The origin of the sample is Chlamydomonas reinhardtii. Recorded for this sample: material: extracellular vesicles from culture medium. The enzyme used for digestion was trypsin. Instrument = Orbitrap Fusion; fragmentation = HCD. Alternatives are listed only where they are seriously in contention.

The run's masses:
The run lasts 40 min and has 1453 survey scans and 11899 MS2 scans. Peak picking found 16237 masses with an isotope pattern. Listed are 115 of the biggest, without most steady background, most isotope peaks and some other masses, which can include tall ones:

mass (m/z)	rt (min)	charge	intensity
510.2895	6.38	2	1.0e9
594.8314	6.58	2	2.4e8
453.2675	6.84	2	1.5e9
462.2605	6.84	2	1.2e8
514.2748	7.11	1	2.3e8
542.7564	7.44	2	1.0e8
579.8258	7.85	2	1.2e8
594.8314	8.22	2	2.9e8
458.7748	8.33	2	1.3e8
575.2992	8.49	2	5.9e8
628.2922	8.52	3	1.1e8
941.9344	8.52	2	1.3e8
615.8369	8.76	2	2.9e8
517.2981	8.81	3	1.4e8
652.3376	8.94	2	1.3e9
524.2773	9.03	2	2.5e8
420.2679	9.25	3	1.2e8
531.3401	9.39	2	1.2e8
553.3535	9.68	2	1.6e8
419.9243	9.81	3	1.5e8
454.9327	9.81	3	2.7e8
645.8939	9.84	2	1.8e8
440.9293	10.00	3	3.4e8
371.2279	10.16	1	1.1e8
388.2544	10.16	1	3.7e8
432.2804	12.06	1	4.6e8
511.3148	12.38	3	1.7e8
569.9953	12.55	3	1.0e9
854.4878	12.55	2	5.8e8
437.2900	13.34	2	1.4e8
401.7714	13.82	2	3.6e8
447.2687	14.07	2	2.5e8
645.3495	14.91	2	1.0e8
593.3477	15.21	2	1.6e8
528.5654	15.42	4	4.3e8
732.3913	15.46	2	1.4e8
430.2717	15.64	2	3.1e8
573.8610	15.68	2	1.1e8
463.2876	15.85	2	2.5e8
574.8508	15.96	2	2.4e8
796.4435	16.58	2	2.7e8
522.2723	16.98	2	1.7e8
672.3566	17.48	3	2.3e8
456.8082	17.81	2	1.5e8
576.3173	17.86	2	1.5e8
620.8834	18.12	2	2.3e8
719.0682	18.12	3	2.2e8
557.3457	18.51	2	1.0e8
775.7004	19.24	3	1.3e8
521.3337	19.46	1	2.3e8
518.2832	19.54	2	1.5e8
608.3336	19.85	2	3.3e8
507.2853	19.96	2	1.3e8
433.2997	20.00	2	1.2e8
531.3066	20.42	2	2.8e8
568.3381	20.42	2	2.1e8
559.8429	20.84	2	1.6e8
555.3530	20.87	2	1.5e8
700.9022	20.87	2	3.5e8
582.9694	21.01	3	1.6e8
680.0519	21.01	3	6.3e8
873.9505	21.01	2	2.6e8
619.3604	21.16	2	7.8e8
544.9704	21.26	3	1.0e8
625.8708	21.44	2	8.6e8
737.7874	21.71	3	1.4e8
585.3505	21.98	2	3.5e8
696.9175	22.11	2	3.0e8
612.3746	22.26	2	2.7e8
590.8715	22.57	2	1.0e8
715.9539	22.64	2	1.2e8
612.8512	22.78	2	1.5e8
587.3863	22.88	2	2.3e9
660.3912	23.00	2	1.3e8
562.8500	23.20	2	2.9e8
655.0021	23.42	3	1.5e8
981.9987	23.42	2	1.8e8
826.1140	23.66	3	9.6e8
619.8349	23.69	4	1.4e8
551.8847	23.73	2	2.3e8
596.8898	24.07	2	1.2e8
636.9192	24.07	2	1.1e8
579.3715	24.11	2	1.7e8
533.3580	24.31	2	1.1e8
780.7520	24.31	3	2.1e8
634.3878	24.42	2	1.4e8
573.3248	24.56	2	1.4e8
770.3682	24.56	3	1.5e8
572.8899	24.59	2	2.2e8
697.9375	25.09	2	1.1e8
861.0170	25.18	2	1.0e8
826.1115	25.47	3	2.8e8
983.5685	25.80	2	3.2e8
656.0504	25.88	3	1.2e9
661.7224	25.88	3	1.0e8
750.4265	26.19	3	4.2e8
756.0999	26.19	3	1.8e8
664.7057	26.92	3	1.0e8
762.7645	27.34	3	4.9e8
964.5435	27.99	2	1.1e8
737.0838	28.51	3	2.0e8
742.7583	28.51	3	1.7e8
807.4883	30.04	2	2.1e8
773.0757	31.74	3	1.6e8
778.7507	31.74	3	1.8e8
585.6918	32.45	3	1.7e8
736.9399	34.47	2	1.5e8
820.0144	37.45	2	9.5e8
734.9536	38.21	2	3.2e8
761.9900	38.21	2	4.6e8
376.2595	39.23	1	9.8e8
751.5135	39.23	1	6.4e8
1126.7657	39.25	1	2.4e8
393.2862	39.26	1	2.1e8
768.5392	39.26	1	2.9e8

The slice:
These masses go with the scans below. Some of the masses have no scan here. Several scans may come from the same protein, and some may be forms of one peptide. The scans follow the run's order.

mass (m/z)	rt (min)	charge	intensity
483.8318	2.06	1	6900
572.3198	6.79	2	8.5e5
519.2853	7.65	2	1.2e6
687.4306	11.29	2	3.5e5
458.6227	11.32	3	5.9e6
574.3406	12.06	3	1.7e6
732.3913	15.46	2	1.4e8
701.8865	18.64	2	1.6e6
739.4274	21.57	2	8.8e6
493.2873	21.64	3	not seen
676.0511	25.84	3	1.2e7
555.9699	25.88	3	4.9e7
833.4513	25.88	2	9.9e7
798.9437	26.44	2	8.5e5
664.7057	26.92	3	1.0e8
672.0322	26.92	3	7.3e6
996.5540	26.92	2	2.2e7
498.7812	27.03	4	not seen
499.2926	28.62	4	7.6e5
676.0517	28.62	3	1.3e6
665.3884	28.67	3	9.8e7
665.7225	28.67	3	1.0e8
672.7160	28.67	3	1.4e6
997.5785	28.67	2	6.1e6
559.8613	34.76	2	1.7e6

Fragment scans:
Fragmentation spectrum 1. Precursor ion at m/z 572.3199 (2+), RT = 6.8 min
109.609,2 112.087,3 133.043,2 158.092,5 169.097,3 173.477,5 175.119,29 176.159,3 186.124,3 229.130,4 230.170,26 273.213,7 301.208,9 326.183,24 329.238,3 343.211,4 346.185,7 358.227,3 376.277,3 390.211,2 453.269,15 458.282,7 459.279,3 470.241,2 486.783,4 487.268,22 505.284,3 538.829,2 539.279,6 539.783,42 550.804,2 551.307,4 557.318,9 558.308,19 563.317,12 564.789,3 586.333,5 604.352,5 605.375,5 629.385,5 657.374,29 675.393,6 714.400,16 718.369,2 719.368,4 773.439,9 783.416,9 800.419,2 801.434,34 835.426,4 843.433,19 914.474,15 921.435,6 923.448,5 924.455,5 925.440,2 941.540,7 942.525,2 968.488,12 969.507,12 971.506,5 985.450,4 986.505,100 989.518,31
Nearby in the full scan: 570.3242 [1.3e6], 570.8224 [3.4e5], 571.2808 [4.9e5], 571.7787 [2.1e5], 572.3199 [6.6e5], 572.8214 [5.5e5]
Potential peptides:
#1 (tmt)-AGEAVGSPAR | 99%
Protein: Core Histone H2A/H2B/H3 domain-containing protein (CHLRE_02g104800v5, A0A2K3E2K9)
Labelled peaks:
  175.12 y1+
  343.21 y3+
  586.33 y6+
  843.43 y9+
  301.21 b1+
  358.23 b2+
  487.27 b3+
  558.31 b4+
  657.37 b5+
  714.40 b6+
  801.43 b7+
  969.51 b9+
  158.09 y1-NH3+
  229.13 y2-NH3+
  326.18 y3-NH3+
  470.24 y5-NH3+
  783.42 b7-H2O+
  273.21 a1+
  459.28 a3+
  629.39 a5+
  773.44 a7+
  563.32 precursor-H2O++
  169.10 PA internal
  112.09 imm. R-NH3
  230.17 cleaved tag

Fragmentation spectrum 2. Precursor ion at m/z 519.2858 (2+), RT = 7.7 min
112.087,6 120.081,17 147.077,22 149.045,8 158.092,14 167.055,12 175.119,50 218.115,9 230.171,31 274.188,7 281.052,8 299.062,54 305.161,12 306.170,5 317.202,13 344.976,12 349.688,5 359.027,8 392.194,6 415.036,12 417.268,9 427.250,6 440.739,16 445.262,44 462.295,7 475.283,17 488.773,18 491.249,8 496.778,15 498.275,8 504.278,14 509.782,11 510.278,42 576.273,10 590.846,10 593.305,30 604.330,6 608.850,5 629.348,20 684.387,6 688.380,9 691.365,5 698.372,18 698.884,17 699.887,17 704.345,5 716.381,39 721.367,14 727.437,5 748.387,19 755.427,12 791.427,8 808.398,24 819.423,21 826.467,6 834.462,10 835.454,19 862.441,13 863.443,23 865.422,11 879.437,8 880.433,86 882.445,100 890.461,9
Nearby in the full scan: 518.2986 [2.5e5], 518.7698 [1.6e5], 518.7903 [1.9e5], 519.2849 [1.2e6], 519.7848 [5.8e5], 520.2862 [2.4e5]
Potential peptides:
#1 (tmt)-SQPSSFR | 98%
Protein: Nucleotide-diphospho-sugar transferase domain-containing protein (CHLRE_09g415250v5, A0A2K3DFX7)
Labelled peaks:
  175.12 y1+
  593.31 y5+
  721.37 y6+
  317.20 b1+
  445.26 b2+
  629.35 b4+
  716.38 b5+
  863.44 b6+
  158.09 y1-NH3+
  305.16 y2-NH3+
  392.19 y3-NH3+
  576.27 y5-NH3+
  704.35 y6-NH3+
  427.25 b2-H2O+
  698.37 b5-H2O+
  417.27 a2+
  688.38 a5+
  835.45 a6+
  510.28 precursor-H2O++
  112.09 imm. R-NH3
  120.08 imm. F
  230.17 cleaved tag

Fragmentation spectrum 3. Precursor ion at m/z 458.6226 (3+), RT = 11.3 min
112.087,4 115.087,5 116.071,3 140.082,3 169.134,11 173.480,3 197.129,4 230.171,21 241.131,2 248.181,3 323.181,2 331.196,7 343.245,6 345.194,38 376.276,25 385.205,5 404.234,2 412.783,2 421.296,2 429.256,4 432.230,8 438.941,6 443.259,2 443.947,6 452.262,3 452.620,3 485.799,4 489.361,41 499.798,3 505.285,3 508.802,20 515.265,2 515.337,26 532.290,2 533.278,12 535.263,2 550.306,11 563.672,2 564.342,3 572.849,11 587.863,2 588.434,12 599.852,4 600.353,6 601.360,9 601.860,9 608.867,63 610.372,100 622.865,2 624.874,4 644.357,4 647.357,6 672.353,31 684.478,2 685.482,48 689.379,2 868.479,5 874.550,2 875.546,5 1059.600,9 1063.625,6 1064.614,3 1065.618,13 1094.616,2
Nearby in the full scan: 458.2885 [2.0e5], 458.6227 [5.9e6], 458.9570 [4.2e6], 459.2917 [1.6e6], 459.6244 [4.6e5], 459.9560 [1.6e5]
Potential peptides:
#1 (tmt)-DSTRPVLK(tmt) | 99%
Protein: Pherophorin-C3 protein (CHLRE_06g278162v5, Q3HTK4)
Labelled peaks:
  376.28 y1+
  489.36 y2+
  588.43 y3+
  685.48 y4+
  343.25 y4++
  421.30 y5++
  515.34 y7++
  345.19 b1+
  432.23 b2+
  533.28 b3+
  689.38 b4+
  443.26 b6++
  499.80 b7++
  412.78 y5-NH3++
  515.27 b3-H2O+
  672.35 b4-NH3+
  385.21 b5-NH3++
  868.48 b6-NH3+
  404.23 a2+
  505.29 a3+
  452.62 precursor-H2O+++
  169.13 PV-CO internal
  197.13 PV internal
  112.09 imm. R-NH3
  230.17 cleaved tag

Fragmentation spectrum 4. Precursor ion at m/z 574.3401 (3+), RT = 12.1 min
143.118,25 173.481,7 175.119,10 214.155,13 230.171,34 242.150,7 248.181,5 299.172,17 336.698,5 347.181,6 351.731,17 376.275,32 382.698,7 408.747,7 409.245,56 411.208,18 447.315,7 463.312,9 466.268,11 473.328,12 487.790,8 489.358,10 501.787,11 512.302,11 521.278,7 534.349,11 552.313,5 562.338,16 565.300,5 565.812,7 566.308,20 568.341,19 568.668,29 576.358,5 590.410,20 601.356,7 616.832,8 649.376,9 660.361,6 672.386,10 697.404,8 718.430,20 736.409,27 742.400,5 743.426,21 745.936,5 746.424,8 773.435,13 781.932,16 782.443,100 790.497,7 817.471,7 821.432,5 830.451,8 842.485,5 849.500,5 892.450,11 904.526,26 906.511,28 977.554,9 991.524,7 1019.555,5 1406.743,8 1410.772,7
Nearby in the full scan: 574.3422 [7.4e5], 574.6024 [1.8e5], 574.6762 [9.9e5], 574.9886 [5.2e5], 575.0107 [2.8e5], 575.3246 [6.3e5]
Potential peptides:
#1 (tmt)-K(tmt)DDNAETLK(tmt) | 99%
Protein: adenylate kinase (CHLRE_12g557600v5, A0A2K3D5Q3)
Labelled peaks:
  376.28 y1+
  489.36 y2+
  590.41 y3+
  790.50 y5+
  904.53 y6+
  1019.56 y7+
  351.73 b2++
  817.47 b3+
  409.25 b3++
  466.27 b4++
  501.79 b5++
  566.31 b6++
  616.83 b7++
  568.34 precursor-H2O+++
  568.67 precursor-NH3+++
  230.17 cleaved tag

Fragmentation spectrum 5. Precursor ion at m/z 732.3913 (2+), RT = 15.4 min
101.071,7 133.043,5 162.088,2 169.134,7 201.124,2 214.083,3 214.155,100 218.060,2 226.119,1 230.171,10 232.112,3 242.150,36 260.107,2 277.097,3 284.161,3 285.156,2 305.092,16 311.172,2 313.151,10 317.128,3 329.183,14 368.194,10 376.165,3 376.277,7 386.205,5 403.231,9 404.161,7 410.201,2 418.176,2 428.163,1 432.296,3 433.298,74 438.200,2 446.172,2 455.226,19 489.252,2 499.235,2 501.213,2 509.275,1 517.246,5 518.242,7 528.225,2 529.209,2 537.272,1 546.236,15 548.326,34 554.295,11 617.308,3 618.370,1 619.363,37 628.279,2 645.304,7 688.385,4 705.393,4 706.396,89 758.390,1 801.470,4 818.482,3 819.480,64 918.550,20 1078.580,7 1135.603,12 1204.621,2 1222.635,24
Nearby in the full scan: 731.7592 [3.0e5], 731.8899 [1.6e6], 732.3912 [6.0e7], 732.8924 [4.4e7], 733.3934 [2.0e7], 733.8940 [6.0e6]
Potential peptides: not identified

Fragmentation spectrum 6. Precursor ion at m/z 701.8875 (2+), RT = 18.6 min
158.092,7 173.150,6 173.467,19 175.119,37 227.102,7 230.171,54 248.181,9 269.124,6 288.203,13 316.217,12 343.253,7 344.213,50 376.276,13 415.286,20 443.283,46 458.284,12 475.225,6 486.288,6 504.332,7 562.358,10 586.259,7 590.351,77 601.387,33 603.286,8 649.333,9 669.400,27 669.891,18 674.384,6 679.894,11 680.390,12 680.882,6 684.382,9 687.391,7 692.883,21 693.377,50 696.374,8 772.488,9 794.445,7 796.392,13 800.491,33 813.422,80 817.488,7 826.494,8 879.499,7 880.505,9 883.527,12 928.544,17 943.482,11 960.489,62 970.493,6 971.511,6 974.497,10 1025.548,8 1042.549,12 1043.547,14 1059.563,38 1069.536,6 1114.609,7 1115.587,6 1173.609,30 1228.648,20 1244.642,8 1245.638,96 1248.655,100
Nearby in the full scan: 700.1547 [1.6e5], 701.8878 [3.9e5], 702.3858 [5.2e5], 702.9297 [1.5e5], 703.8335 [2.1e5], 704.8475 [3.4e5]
Potential peptides:
#1 (tmt)-NVFPIQGNER | 99%
Protein: Phosphodiesterase (CHLRE_02g109100v5, A0A2K3E2U1)
Labelled peaks:
  175.12 y1+
  475.23 y4+
  603.29 y5+
  813.42 y7+
  960.49 y8+
  1059.56 y9+
  344.21 b1+
  443.28 b2+
  590.35 b3+
  800.49 b5+
  928.54 b6+
  1228.65 b9+
  158.09 y1-NH3+
  586.26 y5-NH3+
  796.39 y7-NH3+
  669.40 b4-H2O+
  316.22 a1+
  415.29 a2+
  562.36 a3+
  772.49 a5+
  692.88 precursor-H2O++
  693.38 precursor-NH3++
  230.17 cleaved tag

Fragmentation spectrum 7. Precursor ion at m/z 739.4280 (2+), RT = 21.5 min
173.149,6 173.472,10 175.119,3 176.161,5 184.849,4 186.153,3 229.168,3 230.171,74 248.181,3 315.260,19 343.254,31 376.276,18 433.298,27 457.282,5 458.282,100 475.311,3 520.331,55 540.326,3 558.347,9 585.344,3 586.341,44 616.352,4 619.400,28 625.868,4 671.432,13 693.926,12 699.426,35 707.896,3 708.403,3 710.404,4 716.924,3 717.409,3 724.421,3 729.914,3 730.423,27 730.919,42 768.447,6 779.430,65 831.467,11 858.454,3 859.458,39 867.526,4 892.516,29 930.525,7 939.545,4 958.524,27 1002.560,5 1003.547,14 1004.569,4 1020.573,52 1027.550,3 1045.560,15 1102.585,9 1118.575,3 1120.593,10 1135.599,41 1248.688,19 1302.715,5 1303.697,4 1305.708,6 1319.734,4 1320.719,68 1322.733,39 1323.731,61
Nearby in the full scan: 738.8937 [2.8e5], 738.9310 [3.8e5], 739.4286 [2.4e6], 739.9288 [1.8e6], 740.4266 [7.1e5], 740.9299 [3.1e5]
Potential peptides:
#1 (tmt)-LN(deam)QLC(cam)VSGK(tmt) | 99%
Protein: Pherophorin-C3 protein (CHLRE_06g278162v5, Q3HTK4)
Labelled peaks:
  376.28 y1+
  433.30 y2+
  520.33 y3+
  619.40 y4+
  779.43 y5+
  892.52 y6+
  1020.57 y7+
  1135.60 y8+
  343.25 b1+
  458.28 b2+
  586.34 b3+
  699.43 b4+
  859.46 b5+
  958.52 b6+
  1045.56 b7+
  1102.59 b8+
  1002.56 y7-H2O+
  1003.55 y7-NH3+
  1118.58 y8-NH3+
  1027.55 b7-H2O+
  315.26 a1+
  558.35 a3+
  671.43 a4+
  930.53 a6+
  730.42 precursor-H2O++
  730.92 precursor-NH3++
  230.17 cleaved tag

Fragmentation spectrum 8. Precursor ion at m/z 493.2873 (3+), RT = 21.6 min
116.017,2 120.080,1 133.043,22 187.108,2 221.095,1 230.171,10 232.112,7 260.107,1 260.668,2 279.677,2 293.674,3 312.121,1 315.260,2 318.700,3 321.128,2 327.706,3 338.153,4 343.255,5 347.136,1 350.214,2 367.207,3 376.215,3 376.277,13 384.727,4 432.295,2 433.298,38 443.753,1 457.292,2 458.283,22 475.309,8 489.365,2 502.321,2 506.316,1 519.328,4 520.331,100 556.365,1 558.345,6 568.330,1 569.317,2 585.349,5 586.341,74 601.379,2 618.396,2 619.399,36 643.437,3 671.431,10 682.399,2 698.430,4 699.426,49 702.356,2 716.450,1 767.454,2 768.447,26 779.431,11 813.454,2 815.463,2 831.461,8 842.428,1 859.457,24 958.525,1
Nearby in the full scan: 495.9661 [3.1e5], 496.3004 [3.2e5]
The same neutral mass as scan 7, at another charge and at about the same time. Recurring here: that scan's b4+, b5+, b6+, y1+, y2+, y3+, y4+ and y5+.
Potential peptides:
#1 (tmt)-LN(deam)QLC(cam)VSGK(tmt) | 99%
Protein: Pherophorin-C3 protein (CHLRE_06g278162v5, Q3HTK4)
Labelled peaks:
  376.28 y1+
  433.30 y2+
  520.33 y3+
  260.67 y3++
  619.40 y4+
  779.43 y5+
  343.26 b1+
  458.28 b2+
  586.34 b3+
  699.43 b4+
  859.46 b5+
  958.53 b6+
  502.32 y3-H2O+
  568.33 b3-H2O+
  569.32 b3-NH3+
  682.40 b4-NH3+
  842.43 b5-NH3+
  315.26 a1+
  558.35 a3+
  671.43 a4+
  831.46 a5+
  187.11 VS internal
  232.11 C(cam)V-CO internal
  260.11 C(cam)V internal
  347.14 C(cam)VS internal
  133.04 imm. C(cam)
  230.17 cleaved tag

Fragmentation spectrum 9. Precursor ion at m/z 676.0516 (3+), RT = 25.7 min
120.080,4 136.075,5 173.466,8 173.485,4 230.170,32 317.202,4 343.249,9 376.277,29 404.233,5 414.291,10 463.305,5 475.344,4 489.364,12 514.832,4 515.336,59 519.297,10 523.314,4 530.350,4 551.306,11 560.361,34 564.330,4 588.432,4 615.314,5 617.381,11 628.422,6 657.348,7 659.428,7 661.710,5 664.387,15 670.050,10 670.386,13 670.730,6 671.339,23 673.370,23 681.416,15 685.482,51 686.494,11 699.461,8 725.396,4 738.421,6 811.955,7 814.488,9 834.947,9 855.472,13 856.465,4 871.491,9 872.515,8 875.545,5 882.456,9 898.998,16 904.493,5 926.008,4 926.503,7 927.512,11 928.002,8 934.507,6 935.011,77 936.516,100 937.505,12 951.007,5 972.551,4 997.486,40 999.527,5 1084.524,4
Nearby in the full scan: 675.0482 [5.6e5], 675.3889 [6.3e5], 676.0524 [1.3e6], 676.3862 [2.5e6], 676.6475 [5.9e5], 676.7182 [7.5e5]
Relative to scan 3, the neutral mass is about 652.29 Da heavier. Recurring here: scan 3's y1+, y2+, y3+, y4+, y4++ and y7++. Moved by the same mass: scan 3's b1+ to 997.49 (b6+ here), b2+ to 1084.52 (b7+ here).
Potential peptides:
#1 (tmt)-SSFLW(diox)DSTRPVLK(tmt) | 90%
Protein: Pherophorin-C3 protein (CHLRE_06g278162v5, Q3HTK4)
Labelled peaks:
  376.28 y1+
  489.36 y2+
  588.43 y3+
  685.48 y4+
  343.25 y4++
  515.34 y7++
  738.42 y10++
  811.96 y11++
  855.47 y12++
  317.20 b1+
  404.23 b2+
  551.31 b3+
  664.39 b4+
  882.46 b5+
  997.49 b6+
  1084.52 b7+
  671.34 b9++
  463.31 y6-NH3++
  564.33 y8-NH3++
  673.37 y9-NH3++
  523.31 a3+
  670.05 precursor-H2O+++
  670.39 precursor-NH3+++
  120.08 imm. F
  230.17 cleaved tag

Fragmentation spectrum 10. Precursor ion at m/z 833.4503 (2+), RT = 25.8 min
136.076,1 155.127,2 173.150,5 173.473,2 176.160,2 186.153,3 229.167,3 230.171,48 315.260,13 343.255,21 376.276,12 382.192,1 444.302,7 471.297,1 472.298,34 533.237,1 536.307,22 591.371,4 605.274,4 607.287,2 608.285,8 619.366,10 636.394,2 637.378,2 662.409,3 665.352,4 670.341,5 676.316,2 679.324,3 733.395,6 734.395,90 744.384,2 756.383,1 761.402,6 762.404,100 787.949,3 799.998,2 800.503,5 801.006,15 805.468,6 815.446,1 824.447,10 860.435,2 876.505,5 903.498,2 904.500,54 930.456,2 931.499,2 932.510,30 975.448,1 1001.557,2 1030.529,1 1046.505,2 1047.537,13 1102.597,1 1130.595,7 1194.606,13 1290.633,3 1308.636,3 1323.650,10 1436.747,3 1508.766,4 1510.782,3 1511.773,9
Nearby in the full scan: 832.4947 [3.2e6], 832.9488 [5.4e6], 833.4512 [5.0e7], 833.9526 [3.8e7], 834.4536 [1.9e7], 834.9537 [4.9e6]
Potential peptides:
#1 (tmt)-LEFDVAPEC(cam)K(tmt) | 99%
Protein: Pherophorin-C3 protein (CHLRE_06g278162v5, Q3HTK4)
Labelled peaks:
  376.28 y1+
  536.31 y2+
  665.35 y3+
  762.40 y4+
  932.51 y6+
  1047.54 y7+
  1194.61 y8+
  1323.65 y9+
  343.26 b1+
  472.30 b2+
  619.37 b3+
  734.40 b4+
  904.50 b6+
  1001.56 b7+
  1130.60 b8+
  1290.63 b9+
  815.45 b5-H2O+
  315.26 a1+
  444.30 a2+
  591.37 a3+
  876.51 a6+
  1102.60 a8+
  824.45 precursor-H2O++
  230.17 cleaved tag

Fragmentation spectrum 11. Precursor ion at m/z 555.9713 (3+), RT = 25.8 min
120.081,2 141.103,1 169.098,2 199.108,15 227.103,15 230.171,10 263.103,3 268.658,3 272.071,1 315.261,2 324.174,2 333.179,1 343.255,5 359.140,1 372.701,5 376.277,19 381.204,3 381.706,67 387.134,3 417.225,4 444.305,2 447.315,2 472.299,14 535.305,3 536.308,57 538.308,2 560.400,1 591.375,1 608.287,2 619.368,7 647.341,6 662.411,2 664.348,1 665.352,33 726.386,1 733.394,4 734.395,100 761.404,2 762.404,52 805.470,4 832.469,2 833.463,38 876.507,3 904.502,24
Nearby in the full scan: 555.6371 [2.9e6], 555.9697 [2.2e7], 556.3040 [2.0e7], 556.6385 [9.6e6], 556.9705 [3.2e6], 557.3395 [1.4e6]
The same neutral mass as scan 10, in a different charge state and at about the same time. Recurring here: that scan's b2+, b3+, b4+, b6+, y1+, y2+, y3+ and y4+.
Potential peptides:
#1 (tmt)-LEFDVAPEC(cam)K(tmt) | 99%
Protein: Pherophorin-C3 protein (CHLRE_06g278162v5, Q3HTK4)
Labelled peaks:
  376.28 y1+
  536.31 y2+
  268.66 y2++
  665.35 y3+
  333.18 y3++
  762.40 y4+
  381.71 y4++
  417.23 y5++
  343.26 b1+
  472.30 b2+
  619.37 b3+
  734.40 b4+
  833.46 b5+
  904.50 b6+
  647.34 y3-H2O+
  324.17 y3-H2O++
  372.70 y4-H2O++
  315.26 a1+
  444.31 a2+
  591.38 a3+
  805.47 a5+
  876.51 a6+
  141.10 AP-CO internal
  169.10 AP internal
  199.11 PE-CO internal
  227.10 PE internal
  263.10 FD internal
  387.13 PEC(cam) internal
  120.08 imm. F
  230.17 cleaved tag

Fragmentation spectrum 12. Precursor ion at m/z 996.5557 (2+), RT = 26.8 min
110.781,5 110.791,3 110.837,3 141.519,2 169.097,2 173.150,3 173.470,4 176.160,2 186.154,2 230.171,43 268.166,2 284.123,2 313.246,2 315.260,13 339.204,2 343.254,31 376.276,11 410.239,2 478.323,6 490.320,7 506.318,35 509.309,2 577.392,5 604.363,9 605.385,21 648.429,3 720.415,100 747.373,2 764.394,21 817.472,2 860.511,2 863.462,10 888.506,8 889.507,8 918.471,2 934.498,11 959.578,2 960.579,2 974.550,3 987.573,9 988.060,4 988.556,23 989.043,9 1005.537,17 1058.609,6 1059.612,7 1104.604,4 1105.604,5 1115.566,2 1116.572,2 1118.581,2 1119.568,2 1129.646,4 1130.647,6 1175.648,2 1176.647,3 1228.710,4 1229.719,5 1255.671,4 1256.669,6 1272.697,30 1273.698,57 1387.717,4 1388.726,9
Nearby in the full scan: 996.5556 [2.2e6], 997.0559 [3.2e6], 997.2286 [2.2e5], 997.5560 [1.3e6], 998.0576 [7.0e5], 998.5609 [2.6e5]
Potential peptides:
#1 (tmt)-LYVDPAVAAVC(cam)NNK(tmt) | 99%
Protein: Pherophorin-C3 protein (CHLRE_06g278162v5, Q3HTK4)
Labelled peaks:
  376.28 y1+
  490.32 y2+
  604.36 y3+
  764.39 y4+
  863.46 y5+
  934.50 y6+
  1005.54 y7+
  1104.60 y8+
  1175.65 y9+
  1272.70 y10+
  1387.72 y11+
  343.25 b1+
  506.32 b2+
  605.39 b3+
  720.42 b4+
  817.47 b5+
  888.51 b6+
  987.57 b7+
  1058.61 b8+
  1129.65 b9+
  1228.71 b10+
  747.37 y4-NH3+
  1255.67 y10-NH3+
  315.26 a1+
  478.32 a2+
  577.39 a3+
  860.51 a6+
  959.58 a7+
  169.10 PA internal
  268.17 PAV internal
  284.12 DPA internal
  339.20 PAVA internal
  410.24 PAVAA internal
  509.31 PAVAAV internal
  230.17 cleaved tag
  889.51 b6+ isotope
  960.58 a7+ isotope
  1059.61 b8+ isotope
  1105.60 y8+ isotope
  1176.65 y9+ isotope
  1229.72 b10+ isotope
  1256.67 y10-NH3+ isotope

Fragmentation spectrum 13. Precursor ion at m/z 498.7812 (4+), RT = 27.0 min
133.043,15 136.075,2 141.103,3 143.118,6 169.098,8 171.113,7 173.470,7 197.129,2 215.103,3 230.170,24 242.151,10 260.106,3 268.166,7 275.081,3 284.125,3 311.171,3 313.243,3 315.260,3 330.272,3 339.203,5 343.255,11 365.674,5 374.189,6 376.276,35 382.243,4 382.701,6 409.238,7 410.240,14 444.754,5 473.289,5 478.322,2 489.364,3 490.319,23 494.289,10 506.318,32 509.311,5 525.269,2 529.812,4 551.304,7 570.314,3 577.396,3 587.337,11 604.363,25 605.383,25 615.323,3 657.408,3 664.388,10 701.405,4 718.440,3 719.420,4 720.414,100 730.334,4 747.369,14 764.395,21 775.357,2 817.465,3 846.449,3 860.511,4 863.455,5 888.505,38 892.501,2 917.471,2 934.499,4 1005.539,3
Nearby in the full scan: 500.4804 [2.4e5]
The same neutral mass as scan 12, in a different charge state and at about the same time. The peaks in common include scan 12's b6+, y1+, y2+, y3+, y4+, y5+, y6+ and y7+.
Potential peptides:
#1 (tmt)-LYVDPAVAAVC(cam)NNK(tmt) | 99%
Protein: Pherophorin-C3 protein (CHLRE_06g278162v5, Q3HTK4)
Labelled peaks:
  376.28 y1+
  490.32 y2+
  604.36 y3+
  764.40 y4+
  382.70 y4++
  863.46 y5+
  934.50 y6+
  1005.54 y7+
  343.26 b1+
  506.32 b2+
  605.38 b3+
  720.41 b4+
  817.47 b5+
  888.51 b6+
  473.29 y2-NH3+
  587.34 y3-NH3+
  747.37 y4-NH3+
  374.19 y4-NH3++
  917.47 y6-NH3+
  315.26 a1+
  478.32 a2+
  577.40 a3+
  860.51 a6+
  141.10 PA-CO internal
  143.12 AV-CO internal
  169.10 PA internal
  171.11 AV internal
  215.10 VD internal
  242.15 AVA internal
  260.11 VC(cam) internal
  268.17 PAV internal
  275.08 C(cam)N internal
  284.13 DPA internal
  339.20 PAVA internal
  410.24 PAVAA internal
  509.31 PAVAAV internal
  133.04 imm. C(cam)
  136.08 imm. Y
  230.17 cleaved tag

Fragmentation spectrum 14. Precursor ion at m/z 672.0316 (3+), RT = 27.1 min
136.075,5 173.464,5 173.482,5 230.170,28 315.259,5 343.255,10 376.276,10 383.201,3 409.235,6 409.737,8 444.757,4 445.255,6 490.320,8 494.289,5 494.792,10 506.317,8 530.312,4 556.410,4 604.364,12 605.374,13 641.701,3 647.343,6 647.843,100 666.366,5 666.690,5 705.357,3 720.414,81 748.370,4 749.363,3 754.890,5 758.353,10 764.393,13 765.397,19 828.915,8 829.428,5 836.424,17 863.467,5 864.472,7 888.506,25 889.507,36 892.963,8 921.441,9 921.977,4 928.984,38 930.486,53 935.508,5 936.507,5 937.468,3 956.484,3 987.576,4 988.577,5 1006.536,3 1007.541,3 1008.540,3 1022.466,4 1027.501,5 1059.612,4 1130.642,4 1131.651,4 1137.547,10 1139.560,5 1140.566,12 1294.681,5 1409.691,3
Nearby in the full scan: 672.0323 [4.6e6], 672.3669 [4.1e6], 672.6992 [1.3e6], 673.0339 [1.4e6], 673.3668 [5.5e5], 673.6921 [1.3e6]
Potential peptides: unknown

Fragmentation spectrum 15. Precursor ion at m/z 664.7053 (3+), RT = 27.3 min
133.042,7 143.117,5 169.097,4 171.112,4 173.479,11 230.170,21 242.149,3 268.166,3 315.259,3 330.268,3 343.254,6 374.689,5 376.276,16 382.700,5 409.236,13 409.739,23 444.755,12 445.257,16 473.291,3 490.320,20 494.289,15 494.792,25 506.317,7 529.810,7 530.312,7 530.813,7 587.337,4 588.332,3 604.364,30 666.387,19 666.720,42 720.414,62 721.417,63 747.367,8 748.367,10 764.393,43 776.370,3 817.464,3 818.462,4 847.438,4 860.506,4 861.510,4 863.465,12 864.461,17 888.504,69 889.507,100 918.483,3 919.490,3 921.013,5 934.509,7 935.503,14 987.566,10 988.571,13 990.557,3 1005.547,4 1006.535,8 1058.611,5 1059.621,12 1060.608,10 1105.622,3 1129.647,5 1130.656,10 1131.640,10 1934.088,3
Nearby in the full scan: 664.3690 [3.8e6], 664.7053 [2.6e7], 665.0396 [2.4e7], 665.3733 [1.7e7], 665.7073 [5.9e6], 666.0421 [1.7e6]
The same neutral mass as scan 13, at another charge and at about the same time. The peaks in common include that scan's y1+, y2+, y3+, y4+, y4++, y5+, y6+ and y7+.
Potential peptides:
#1 (tmt)-LYVDPAVAAVC(cam)NNK(tmt) | 99%
Protein: Pherophorin-C3 protein (CHLRE_06g278162v5, Q3HTK4)
Labelled peaks:
  376.28 y1+
  490.32 y2+
  604.36 y3+
  764.39 y4+
  382.70 y4++
  863.47 y5+
  934.51 y6+
  1005.55 y7+
  343.25 b1+
  506.32 b2+
  720.41 b4+
  817.46 b5+
  888.50 b6+
  987.57 b7+
  1058.61 b8+
  1129.65 b9+
  473.29 y2-NH3+
  587.34 y3-NH3+
  747.37 y4-NH3+
  315.26 a1+
  860.51 a6+
  242.15 AVA internal
  268.17 PAV internal
  133.04 imm. C(cam)
  230.17 cleaved tag

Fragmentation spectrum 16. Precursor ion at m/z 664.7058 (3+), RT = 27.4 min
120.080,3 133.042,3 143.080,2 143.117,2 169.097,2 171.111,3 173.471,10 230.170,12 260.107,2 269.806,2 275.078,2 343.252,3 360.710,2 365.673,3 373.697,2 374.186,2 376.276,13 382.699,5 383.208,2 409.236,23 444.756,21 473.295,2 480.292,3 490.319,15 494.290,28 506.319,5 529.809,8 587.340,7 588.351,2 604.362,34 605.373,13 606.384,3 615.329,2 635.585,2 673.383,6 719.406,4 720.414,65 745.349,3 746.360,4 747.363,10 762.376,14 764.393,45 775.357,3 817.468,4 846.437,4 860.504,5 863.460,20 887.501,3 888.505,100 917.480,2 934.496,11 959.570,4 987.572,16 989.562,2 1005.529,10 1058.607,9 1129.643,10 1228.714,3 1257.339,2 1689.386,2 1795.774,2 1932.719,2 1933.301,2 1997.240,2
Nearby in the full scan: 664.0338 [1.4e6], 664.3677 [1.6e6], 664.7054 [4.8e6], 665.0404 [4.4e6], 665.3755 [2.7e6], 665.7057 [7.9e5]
The same neutral mass as scan 13, at another charge and at about the same time. The peaks in common include that scan's y1+, y2+, y3+, y4+, y4++, y5+, y6+ and y7+.
Potential peptides:
#1 (tmt)-LYVDPAVAAVC(cam)NNK(tmt) | 99%
Protein: Pherophorin-C3 protein (CHLRE_06g278162v5, Q3HTK4)
Labelled peaks:
  376.28 y1+
  490.32 y2+
  604.36 y3+
  764.39 y4+
  382.70 y4++
  863.46 y5+
  934.50 y6+
  1005.53 y7+
  343.25 b1+
  506.32 b2+
  720.41 b4+
  817.47 b5+
  888.51 b6+
  987.57 b7+
  1058.61 b8+
  1129.64 b9+
  1228.71 b10+
  473.30 y2-NH3+
  587.34 y3-NH3+
  747.36 y4-NH3+
  374.19 y4-NH3++
  846.44 y5-NH3+
  917.48 y6-NH3+
  860.50 a6+
  959.57 a7+
  143.08 AA internal
  143.12 AV-CO internal
  169.10 PA internal
  171.11 AV internal
  260.11 VC(cam) internal
  133.04 imm. C(cam)
  230.17 cleaved tag

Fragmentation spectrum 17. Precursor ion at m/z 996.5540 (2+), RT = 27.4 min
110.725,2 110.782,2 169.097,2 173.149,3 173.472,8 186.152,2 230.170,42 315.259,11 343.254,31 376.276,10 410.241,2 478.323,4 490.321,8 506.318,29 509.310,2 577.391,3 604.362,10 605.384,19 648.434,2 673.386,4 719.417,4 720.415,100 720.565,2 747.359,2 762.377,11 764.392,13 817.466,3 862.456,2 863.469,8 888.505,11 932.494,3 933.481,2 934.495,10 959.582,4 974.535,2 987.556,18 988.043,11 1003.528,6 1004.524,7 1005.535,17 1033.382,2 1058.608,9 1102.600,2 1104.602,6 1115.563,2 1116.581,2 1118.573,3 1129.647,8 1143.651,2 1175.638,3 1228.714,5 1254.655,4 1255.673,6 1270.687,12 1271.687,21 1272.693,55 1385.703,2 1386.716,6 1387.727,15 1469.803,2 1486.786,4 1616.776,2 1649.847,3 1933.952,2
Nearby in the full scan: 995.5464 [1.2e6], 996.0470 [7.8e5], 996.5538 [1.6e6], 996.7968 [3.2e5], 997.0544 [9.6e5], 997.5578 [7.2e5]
The same neutral mass as scan 15, in a different charge state and at about the same time. The peaks in common include scan 15's b9+, y1+, y2+, y3+, y4+, y5+, y6+ and y7+.
Potential peptides:
#1 (tmt)-LYVDPAVAAVC(cam)NNK(tmt) | 99%
Protein: Pherophorin-C3 protein (CHLRE_06g278162v5, Q3HTK4)
Labelled peaks:
  376.28 y1+
  490.32 y2+
  604.36 y3+
  764.39 y4+
  863.47 y5+
  934.50 y6+
  1005.54 y7+
  1104.60 y8+
  1175.64 y9+
  1272.69 y10+
  1387.73 y11+
  1486.79 y12+
  1649.85 y13+
  343.25 b1+
  506.32 b2+
  605.38 b3+
  720.42 b4+
  817.47 b5+
  888.51 b6+
  1058.61 b8+
  1129.65 b9+
  1228.71 b10+
  747.36 y4-NH3+
  1255.67 y10-NH3+
  315.26 a1+
  478.32 a2+
  577.39 a3+
  988.04 precursor-NH3++
  169.10 PA internal
  410.24 PAVAA internal
  509.31 PAVAAV internal
  230.17 cleaved tag

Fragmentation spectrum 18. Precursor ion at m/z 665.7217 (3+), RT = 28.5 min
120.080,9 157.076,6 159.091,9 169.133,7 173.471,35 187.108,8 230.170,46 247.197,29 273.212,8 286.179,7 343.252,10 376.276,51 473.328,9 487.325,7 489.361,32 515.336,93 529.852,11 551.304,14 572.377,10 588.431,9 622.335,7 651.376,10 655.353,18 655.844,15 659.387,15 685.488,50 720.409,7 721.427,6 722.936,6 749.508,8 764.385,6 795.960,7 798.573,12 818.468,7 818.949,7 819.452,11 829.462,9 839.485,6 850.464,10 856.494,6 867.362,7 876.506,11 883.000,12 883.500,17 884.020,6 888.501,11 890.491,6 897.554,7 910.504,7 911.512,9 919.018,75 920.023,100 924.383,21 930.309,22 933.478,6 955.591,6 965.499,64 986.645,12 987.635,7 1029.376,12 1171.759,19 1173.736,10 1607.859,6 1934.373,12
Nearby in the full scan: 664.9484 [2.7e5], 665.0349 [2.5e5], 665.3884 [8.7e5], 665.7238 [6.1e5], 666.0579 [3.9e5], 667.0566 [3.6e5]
Potential peptides:
#1 (tmt)-SSFLWDSTRPVLK(tmt) selected as M+1 | 99%
Protein: Pherophorin-C3 protein (CHLRE_06g278162v5, Q3HTK4)
Labelled peaks:
  376.28 y1+
  489.36 y2+
  588.43 y3+
  685.49 y4+
  515.34 y7++
  795.96 y11++
  839.49 y12++
  551.30 b3+
  850.46 b5+
  965.50 b6+
  655.35 b9++
  659.39 precursor-H2O+++
  120.08 imm. F
  159.09 imm. W
  230.17 cleaved tag

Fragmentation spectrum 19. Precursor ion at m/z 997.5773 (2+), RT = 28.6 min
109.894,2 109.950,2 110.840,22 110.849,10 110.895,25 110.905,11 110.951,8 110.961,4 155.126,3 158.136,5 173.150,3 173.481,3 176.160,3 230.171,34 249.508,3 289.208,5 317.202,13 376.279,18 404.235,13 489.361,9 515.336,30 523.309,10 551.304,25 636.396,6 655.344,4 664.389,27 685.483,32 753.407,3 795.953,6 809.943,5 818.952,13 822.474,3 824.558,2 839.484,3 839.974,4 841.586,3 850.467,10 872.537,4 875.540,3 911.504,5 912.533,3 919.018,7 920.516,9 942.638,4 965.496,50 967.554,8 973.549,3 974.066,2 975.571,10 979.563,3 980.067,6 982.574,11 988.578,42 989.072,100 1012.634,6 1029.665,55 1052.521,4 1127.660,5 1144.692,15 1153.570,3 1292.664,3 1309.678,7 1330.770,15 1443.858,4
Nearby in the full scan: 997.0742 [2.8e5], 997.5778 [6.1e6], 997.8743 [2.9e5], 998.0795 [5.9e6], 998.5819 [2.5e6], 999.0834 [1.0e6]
Compared with scan 9, this peptide measures about 31.99 Da lighter. Shared peaks include that scan's b1+, b2+, b3+, b4+, y1+, y2+, y4+ and y7++. Shifted by that mass, divided by the ion's charge: that scan's b5+ to 850.47, b6+ to 965.50, b7+ to 1052.52, b9++ to 655.34, y12++ to 839.48.
Potential peptides:
#1 (tmt)-SSFLWDSTRPVLK(tmt) | 99%
Protein: Pherophorin-C3 protein (CHLRE_06g278162v5, Q3HTK4)
Labelled peaks:
  376.28 y1+
  489.36 y2+
  685.48 y4+
  841.59 y5+
  942.64 y6+
  1029.67 y7+
  515.34 y7++
  1144.69 y8+
  1330.77 y9+
  1443.86 y10+
  839.48 y12++
  317.20 b1+
  404.24 b2+
  551.30 b3+
  664.39 b4+
  850.47 b5+
  965.50 b6+
  1052.52 b7+
  1153.57 b8+
  1309.68 b9+
  655.34 b9++
  753.41 b11++
  809.94 b12++
  824.56 y5-NH3+
  1012.63 y7-NH3+
  1127.66 y8-NH3+
  1292.66 b9-NH3+
  289.21 a1+
  523.31 a3+
  636.40 a4+
  822.47 a5+
  988.58 precursor-H2O++
  989.07 precursor-NH3++
  230.17 cleaved tag

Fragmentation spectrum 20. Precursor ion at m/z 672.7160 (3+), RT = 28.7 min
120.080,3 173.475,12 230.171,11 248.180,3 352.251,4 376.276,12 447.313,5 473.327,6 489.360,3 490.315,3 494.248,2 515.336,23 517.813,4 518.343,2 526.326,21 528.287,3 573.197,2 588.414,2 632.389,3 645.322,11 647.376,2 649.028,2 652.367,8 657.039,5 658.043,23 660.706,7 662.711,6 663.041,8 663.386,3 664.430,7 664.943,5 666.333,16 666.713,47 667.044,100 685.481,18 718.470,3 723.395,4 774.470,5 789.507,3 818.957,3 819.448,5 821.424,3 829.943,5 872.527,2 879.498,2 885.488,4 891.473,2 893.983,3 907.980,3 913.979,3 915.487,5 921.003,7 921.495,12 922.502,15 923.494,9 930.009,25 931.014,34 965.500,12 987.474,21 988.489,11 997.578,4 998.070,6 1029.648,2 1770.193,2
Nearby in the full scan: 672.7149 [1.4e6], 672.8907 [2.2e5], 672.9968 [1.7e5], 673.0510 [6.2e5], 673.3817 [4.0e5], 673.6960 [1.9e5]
Potential peptides:
#1 (tmt)-SSFLWDSTRPVLK(tmt) and a sodium ion in place of a proton (+21.982 Da), position not fixed by the fragments | 30%
Protein: Pherophorin-C3 protein (CHLRE_06g278162v5, Q3HTK4), if the peptide is right
Labelled peaks:
  376.28 y1+
  489.36 y2+
  685.48 y4+
  515.34 y7++
  987.47 b6+
  666.33 b9++
  666.71 precursor-H2O+++
  667.04 precursor-NH3+++
  120.08 imm. F
  230.17 cleaved tag

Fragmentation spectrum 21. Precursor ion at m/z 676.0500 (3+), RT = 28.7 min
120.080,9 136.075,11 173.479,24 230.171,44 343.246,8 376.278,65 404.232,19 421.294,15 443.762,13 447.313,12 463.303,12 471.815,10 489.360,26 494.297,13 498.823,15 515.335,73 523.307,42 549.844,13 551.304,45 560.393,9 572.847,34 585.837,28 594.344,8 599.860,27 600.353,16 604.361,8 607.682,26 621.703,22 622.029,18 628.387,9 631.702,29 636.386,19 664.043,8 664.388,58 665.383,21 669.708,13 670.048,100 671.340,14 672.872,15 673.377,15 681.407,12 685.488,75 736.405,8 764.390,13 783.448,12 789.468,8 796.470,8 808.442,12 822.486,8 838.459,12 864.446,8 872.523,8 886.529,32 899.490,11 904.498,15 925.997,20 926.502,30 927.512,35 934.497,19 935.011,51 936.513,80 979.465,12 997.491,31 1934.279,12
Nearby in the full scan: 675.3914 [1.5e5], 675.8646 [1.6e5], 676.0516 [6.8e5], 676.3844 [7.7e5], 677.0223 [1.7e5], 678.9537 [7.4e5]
Same precursor as scan 9, but 3 min later. Recurring here: scan 9's b4+, b6+, b9++, y1+, y2+, y4+, y4++ and y7++.
Potential peptides:
#1 (tmt)-SSFLW(diox)DSTRPVLK(tmt) | 90%
Protein: Pherophorin-C3 protein (CHLRE_06g278162v5, Q3HTK4)
Labelled peaks:
  376.28 y1+
  489.36 y2+
  685.49 y4+
  343.25 y4++
  421.29 y5++
  471.82 y6++
  515.34 y7++
  572.85 y8++
  404.23 b2+
  551.30 b3+
  664.39 b4+
  997.49 b6+
  671.34 b9++
  463.30 y6-NH3++
  672.87 y9-H2O++
  673.38 y9-NH3++
  864.45 b5-H2O+
  979.47 b6-H2O+
  523.31 a3+
  670.05 precursor-H2O+++
  120.08 imm. F
  230.17 cleaved tag

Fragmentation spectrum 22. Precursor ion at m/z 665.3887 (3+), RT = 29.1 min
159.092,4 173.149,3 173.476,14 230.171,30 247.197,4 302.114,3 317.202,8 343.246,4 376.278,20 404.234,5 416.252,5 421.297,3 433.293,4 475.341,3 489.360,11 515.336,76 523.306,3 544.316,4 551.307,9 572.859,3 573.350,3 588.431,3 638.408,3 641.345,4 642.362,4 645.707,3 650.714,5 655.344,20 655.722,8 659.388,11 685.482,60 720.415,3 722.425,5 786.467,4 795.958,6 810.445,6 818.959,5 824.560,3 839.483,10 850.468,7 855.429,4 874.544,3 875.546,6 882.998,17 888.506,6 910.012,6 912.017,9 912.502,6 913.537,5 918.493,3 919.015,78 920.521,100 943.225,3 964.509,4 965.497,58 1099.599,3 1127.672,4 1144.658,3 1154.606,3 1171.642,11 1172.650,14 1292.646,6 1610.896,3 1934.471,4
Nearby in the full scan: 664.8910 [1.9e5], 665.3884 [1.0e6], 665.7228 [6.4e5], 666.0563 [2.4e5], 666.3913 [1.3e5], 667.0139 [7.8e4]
Same neutral mass as scan 19, in a different charge state and at about the same time. Shared peaks include that scan's b5+, b6+, b9++, y1+, y2+, y4+, y7++ and y12++.
Potential peptides:
#1 (tmt)-SSFLWDSTRPVLK(tmt) | 99%
Protein: Pherophorin-C3 protein (CHLRE_06g278162v5, Q3HTK4)
Labelled peaks:
  376.28 y1+
  489.36 y2+
  588.43 y3+
  685.48 y4+
  343.25 y4++
  421.30 y5++
  515.34 y7++
  722.43 y10++
  795.96 y11++
  839.48 y12++
  317.20 b1+
  404.23 b2+
  551.31 b3+
  850.47 b5+
  965.50 b6+
  655.34 b9++
  824.56 y5-NH3+
  1127.67 y8-NH3+
  1292.65 b9-NH3+
  523.31 a3+
  659.39 precursor-H2O+++
  302.11 WD internal
  159.09 imm. W
  230.17 cleaved tag

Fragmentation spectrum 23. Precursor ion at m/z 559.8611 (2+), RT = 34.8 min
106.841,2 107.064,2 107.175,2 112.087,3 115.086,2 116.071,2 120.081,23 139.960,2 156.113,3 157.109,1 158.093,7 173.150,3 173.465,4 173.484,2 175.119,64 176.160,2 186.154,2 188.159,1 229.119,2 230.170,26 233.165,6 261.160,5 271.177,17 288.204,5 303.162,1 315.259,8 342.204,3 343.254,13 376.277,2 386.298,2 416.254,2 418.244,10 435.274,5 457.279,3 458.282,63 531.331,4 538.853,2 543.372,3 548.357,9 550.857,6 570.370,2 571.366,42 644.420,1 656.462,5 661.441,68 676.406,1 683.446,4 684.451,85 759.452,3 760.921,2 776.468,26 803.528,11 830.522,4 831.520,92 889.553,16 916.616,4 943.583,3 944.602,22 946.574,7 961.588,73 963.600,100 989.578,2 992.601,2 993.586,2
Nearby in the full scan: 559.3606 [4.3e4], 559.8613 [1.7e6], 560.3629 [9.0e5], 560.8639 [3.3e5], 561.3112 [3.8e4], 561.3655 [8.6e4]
Potential peptides:
#1 (tmt)-LDILFIR | 99%
Protein: Nucleotide-diphospho-sugar transferase domain-containing protein (CHLRE_09g415250v5, A0A2K3DFX7)
Labelled peaks:
  175.12 y1+
  288.20 y2+
  435.27 y3+
  548.36 y4+
  661.44 y5+
  776.47 y6+
  343.25 b1+
  458.28 b2+
  571.37 b3+
  684.45 b4+
  831.52 b5+
  944.60 b6+
  157.11 y1-H2O+
  158.09 y1-NH3+
  271.18 y2-NH3+
  418.24 y3-NH3+
  531.33 y4-NH3+
  644.42 y5-NH3+
  315.26 a1+
  543.37 a3+
  803.53 a5+
  550.86 precursor-H2O++
  229.12 DI internal
  233.17 LF-CO internal
  261.16 LF internal
  342.20 DIL internal
  112.09 imm. R-NH3
  120.08 imm. F
  230.17 cleaved tag

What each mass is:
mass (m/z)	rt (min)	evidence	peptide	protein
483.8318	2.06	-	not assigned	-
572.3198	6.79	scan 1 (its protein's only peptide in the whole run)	(tmt)-AGEAVGSPAR	Core Histone H2A/H2B/H3 domain-containing protein (A0A2K3E2K9) (rests on one peptide)
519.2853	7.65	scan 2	(tmt)-SQPSSFR	Nucleotide-diphospho-sugar transferase domain-containing protein (A0A2K3DFX7)
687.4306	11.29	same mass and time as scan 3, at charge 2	(tmt)-DSTRPVLK(tmt)	Pherophorin-C3 protein (Q3HTK4)
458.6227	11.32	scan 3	(tmt)-DSTRPVLK(tmt)	Pherophorin-C3 protein (Q3HTK4)
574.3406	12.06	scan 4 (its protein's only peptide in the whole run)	(tmt)-K(tmt)DDNAETLK(tmt)	adenylate kinase (A0A2K3D5Q3) (rests on one peptide)
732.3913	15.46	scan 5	not assigned	-
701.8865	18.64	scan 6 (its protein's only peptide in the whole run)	(tmt)-NVFPIQGNER	Phosphodiesterase (A0A2K3E2U1) (rests on one peptide)
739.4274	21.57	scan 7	(tmt)-LN(deam)QLC(cam)VSGK(tmt)	Pherophorin-C3 protein (Q3HTK4)
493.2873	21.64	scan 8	(tmt)-LN(deam)QLC(cam)VSGK(tmt)	Pherophorin-C3 protein (Q3HTK4)
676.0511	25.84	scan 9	(tmt)-SSFLW(diox)DSTRPVLK(tmt)	Pherophorin-C3 protein (Q3HTK4)
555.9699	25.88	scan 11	(tmt)-LEFDVAPEC(cam)K(tmt)	Pherophorin-C3 protein (Q3HTK4)
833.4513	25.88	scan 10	(tmt)-LEFDVAPEC(cam)K(tmt)	Pherophorin-C3 protein (Q3HTK4)
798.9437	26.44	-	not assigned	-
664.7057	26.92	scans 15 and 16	(tmt)-LYVDPAVAAVC(cam)NNK(tmt)	Pherophorin-C3 protein (Q3HTK4)
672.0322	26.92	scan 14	not assigned	-
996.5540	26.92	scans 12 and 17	(tmt)-LYVDPAVAAVC(cam)NNK(tmt)	Pherophorin-C3 protein (Q3HTK4)
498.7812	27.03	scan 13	(tmt)-LYVDPAVAAVC(cam)NNK(tmt)	Pherophorin-C3 protein (Q3HTK4)
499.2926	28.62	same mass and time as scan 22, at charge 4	(tmt)-SSFLWDSTRPVLK(tmt)	Pherophorin-C3 protein (Q3HTK4)
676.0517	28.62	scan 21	(tmt)-SSFLW(diox)DSTRPVLK(tmt)	Pherophorin-C3 protein (Q3HTK4)
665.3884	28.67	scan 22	(tmt)-SSFLWDSTRPVLK(tmt)	Pherophorin-C3 protein (Q3HTK4)
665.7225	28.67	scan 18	(tmt)-SSFLWDSTRPVLK(tmt) selected as M+1	Pherophorin-C3 protein (Q3HTK4)
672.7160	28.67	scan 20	(tmt)-SSFLWDSTRPVLK(tmt) + a sodium ion in place of a proton (+21.982 Da) (site open) (only a guess)	Pherophorin-C3 protein (Q3HTK4), if the peptide is right
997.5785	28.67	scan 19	(tmt)-SSFLWDSTRPVLK(tmt)	Pherophorin-C3 protein (Q3HTK4)
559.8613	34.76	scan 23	(tmt)-LDILFIR	Nucleotide-diphospho-sugar transferase domain-containing protein (A0A2K3DFX7)

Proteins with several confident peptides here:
- Scans 2 and 23: 2 peptides of Nucleotide-diphospho-sugar transferase domain-containing protein (CHLRE_09g415250v5, A0A2K3DFX7). These scans cover residues 116-129 of its 247 residues.
- Scans 3, 7, 8, 9, 10, 11, 12, 13, 15, 16, 17, 18, 19, 21 and 22: 5 peptides of Pherophorin-C3 protein (CHLRE_06g278162v5, Q3HTK4). These scans cover residues 101-110, 317-330, 370-382 and 411-419 of its 443 residues. Scan 20 may belong here too.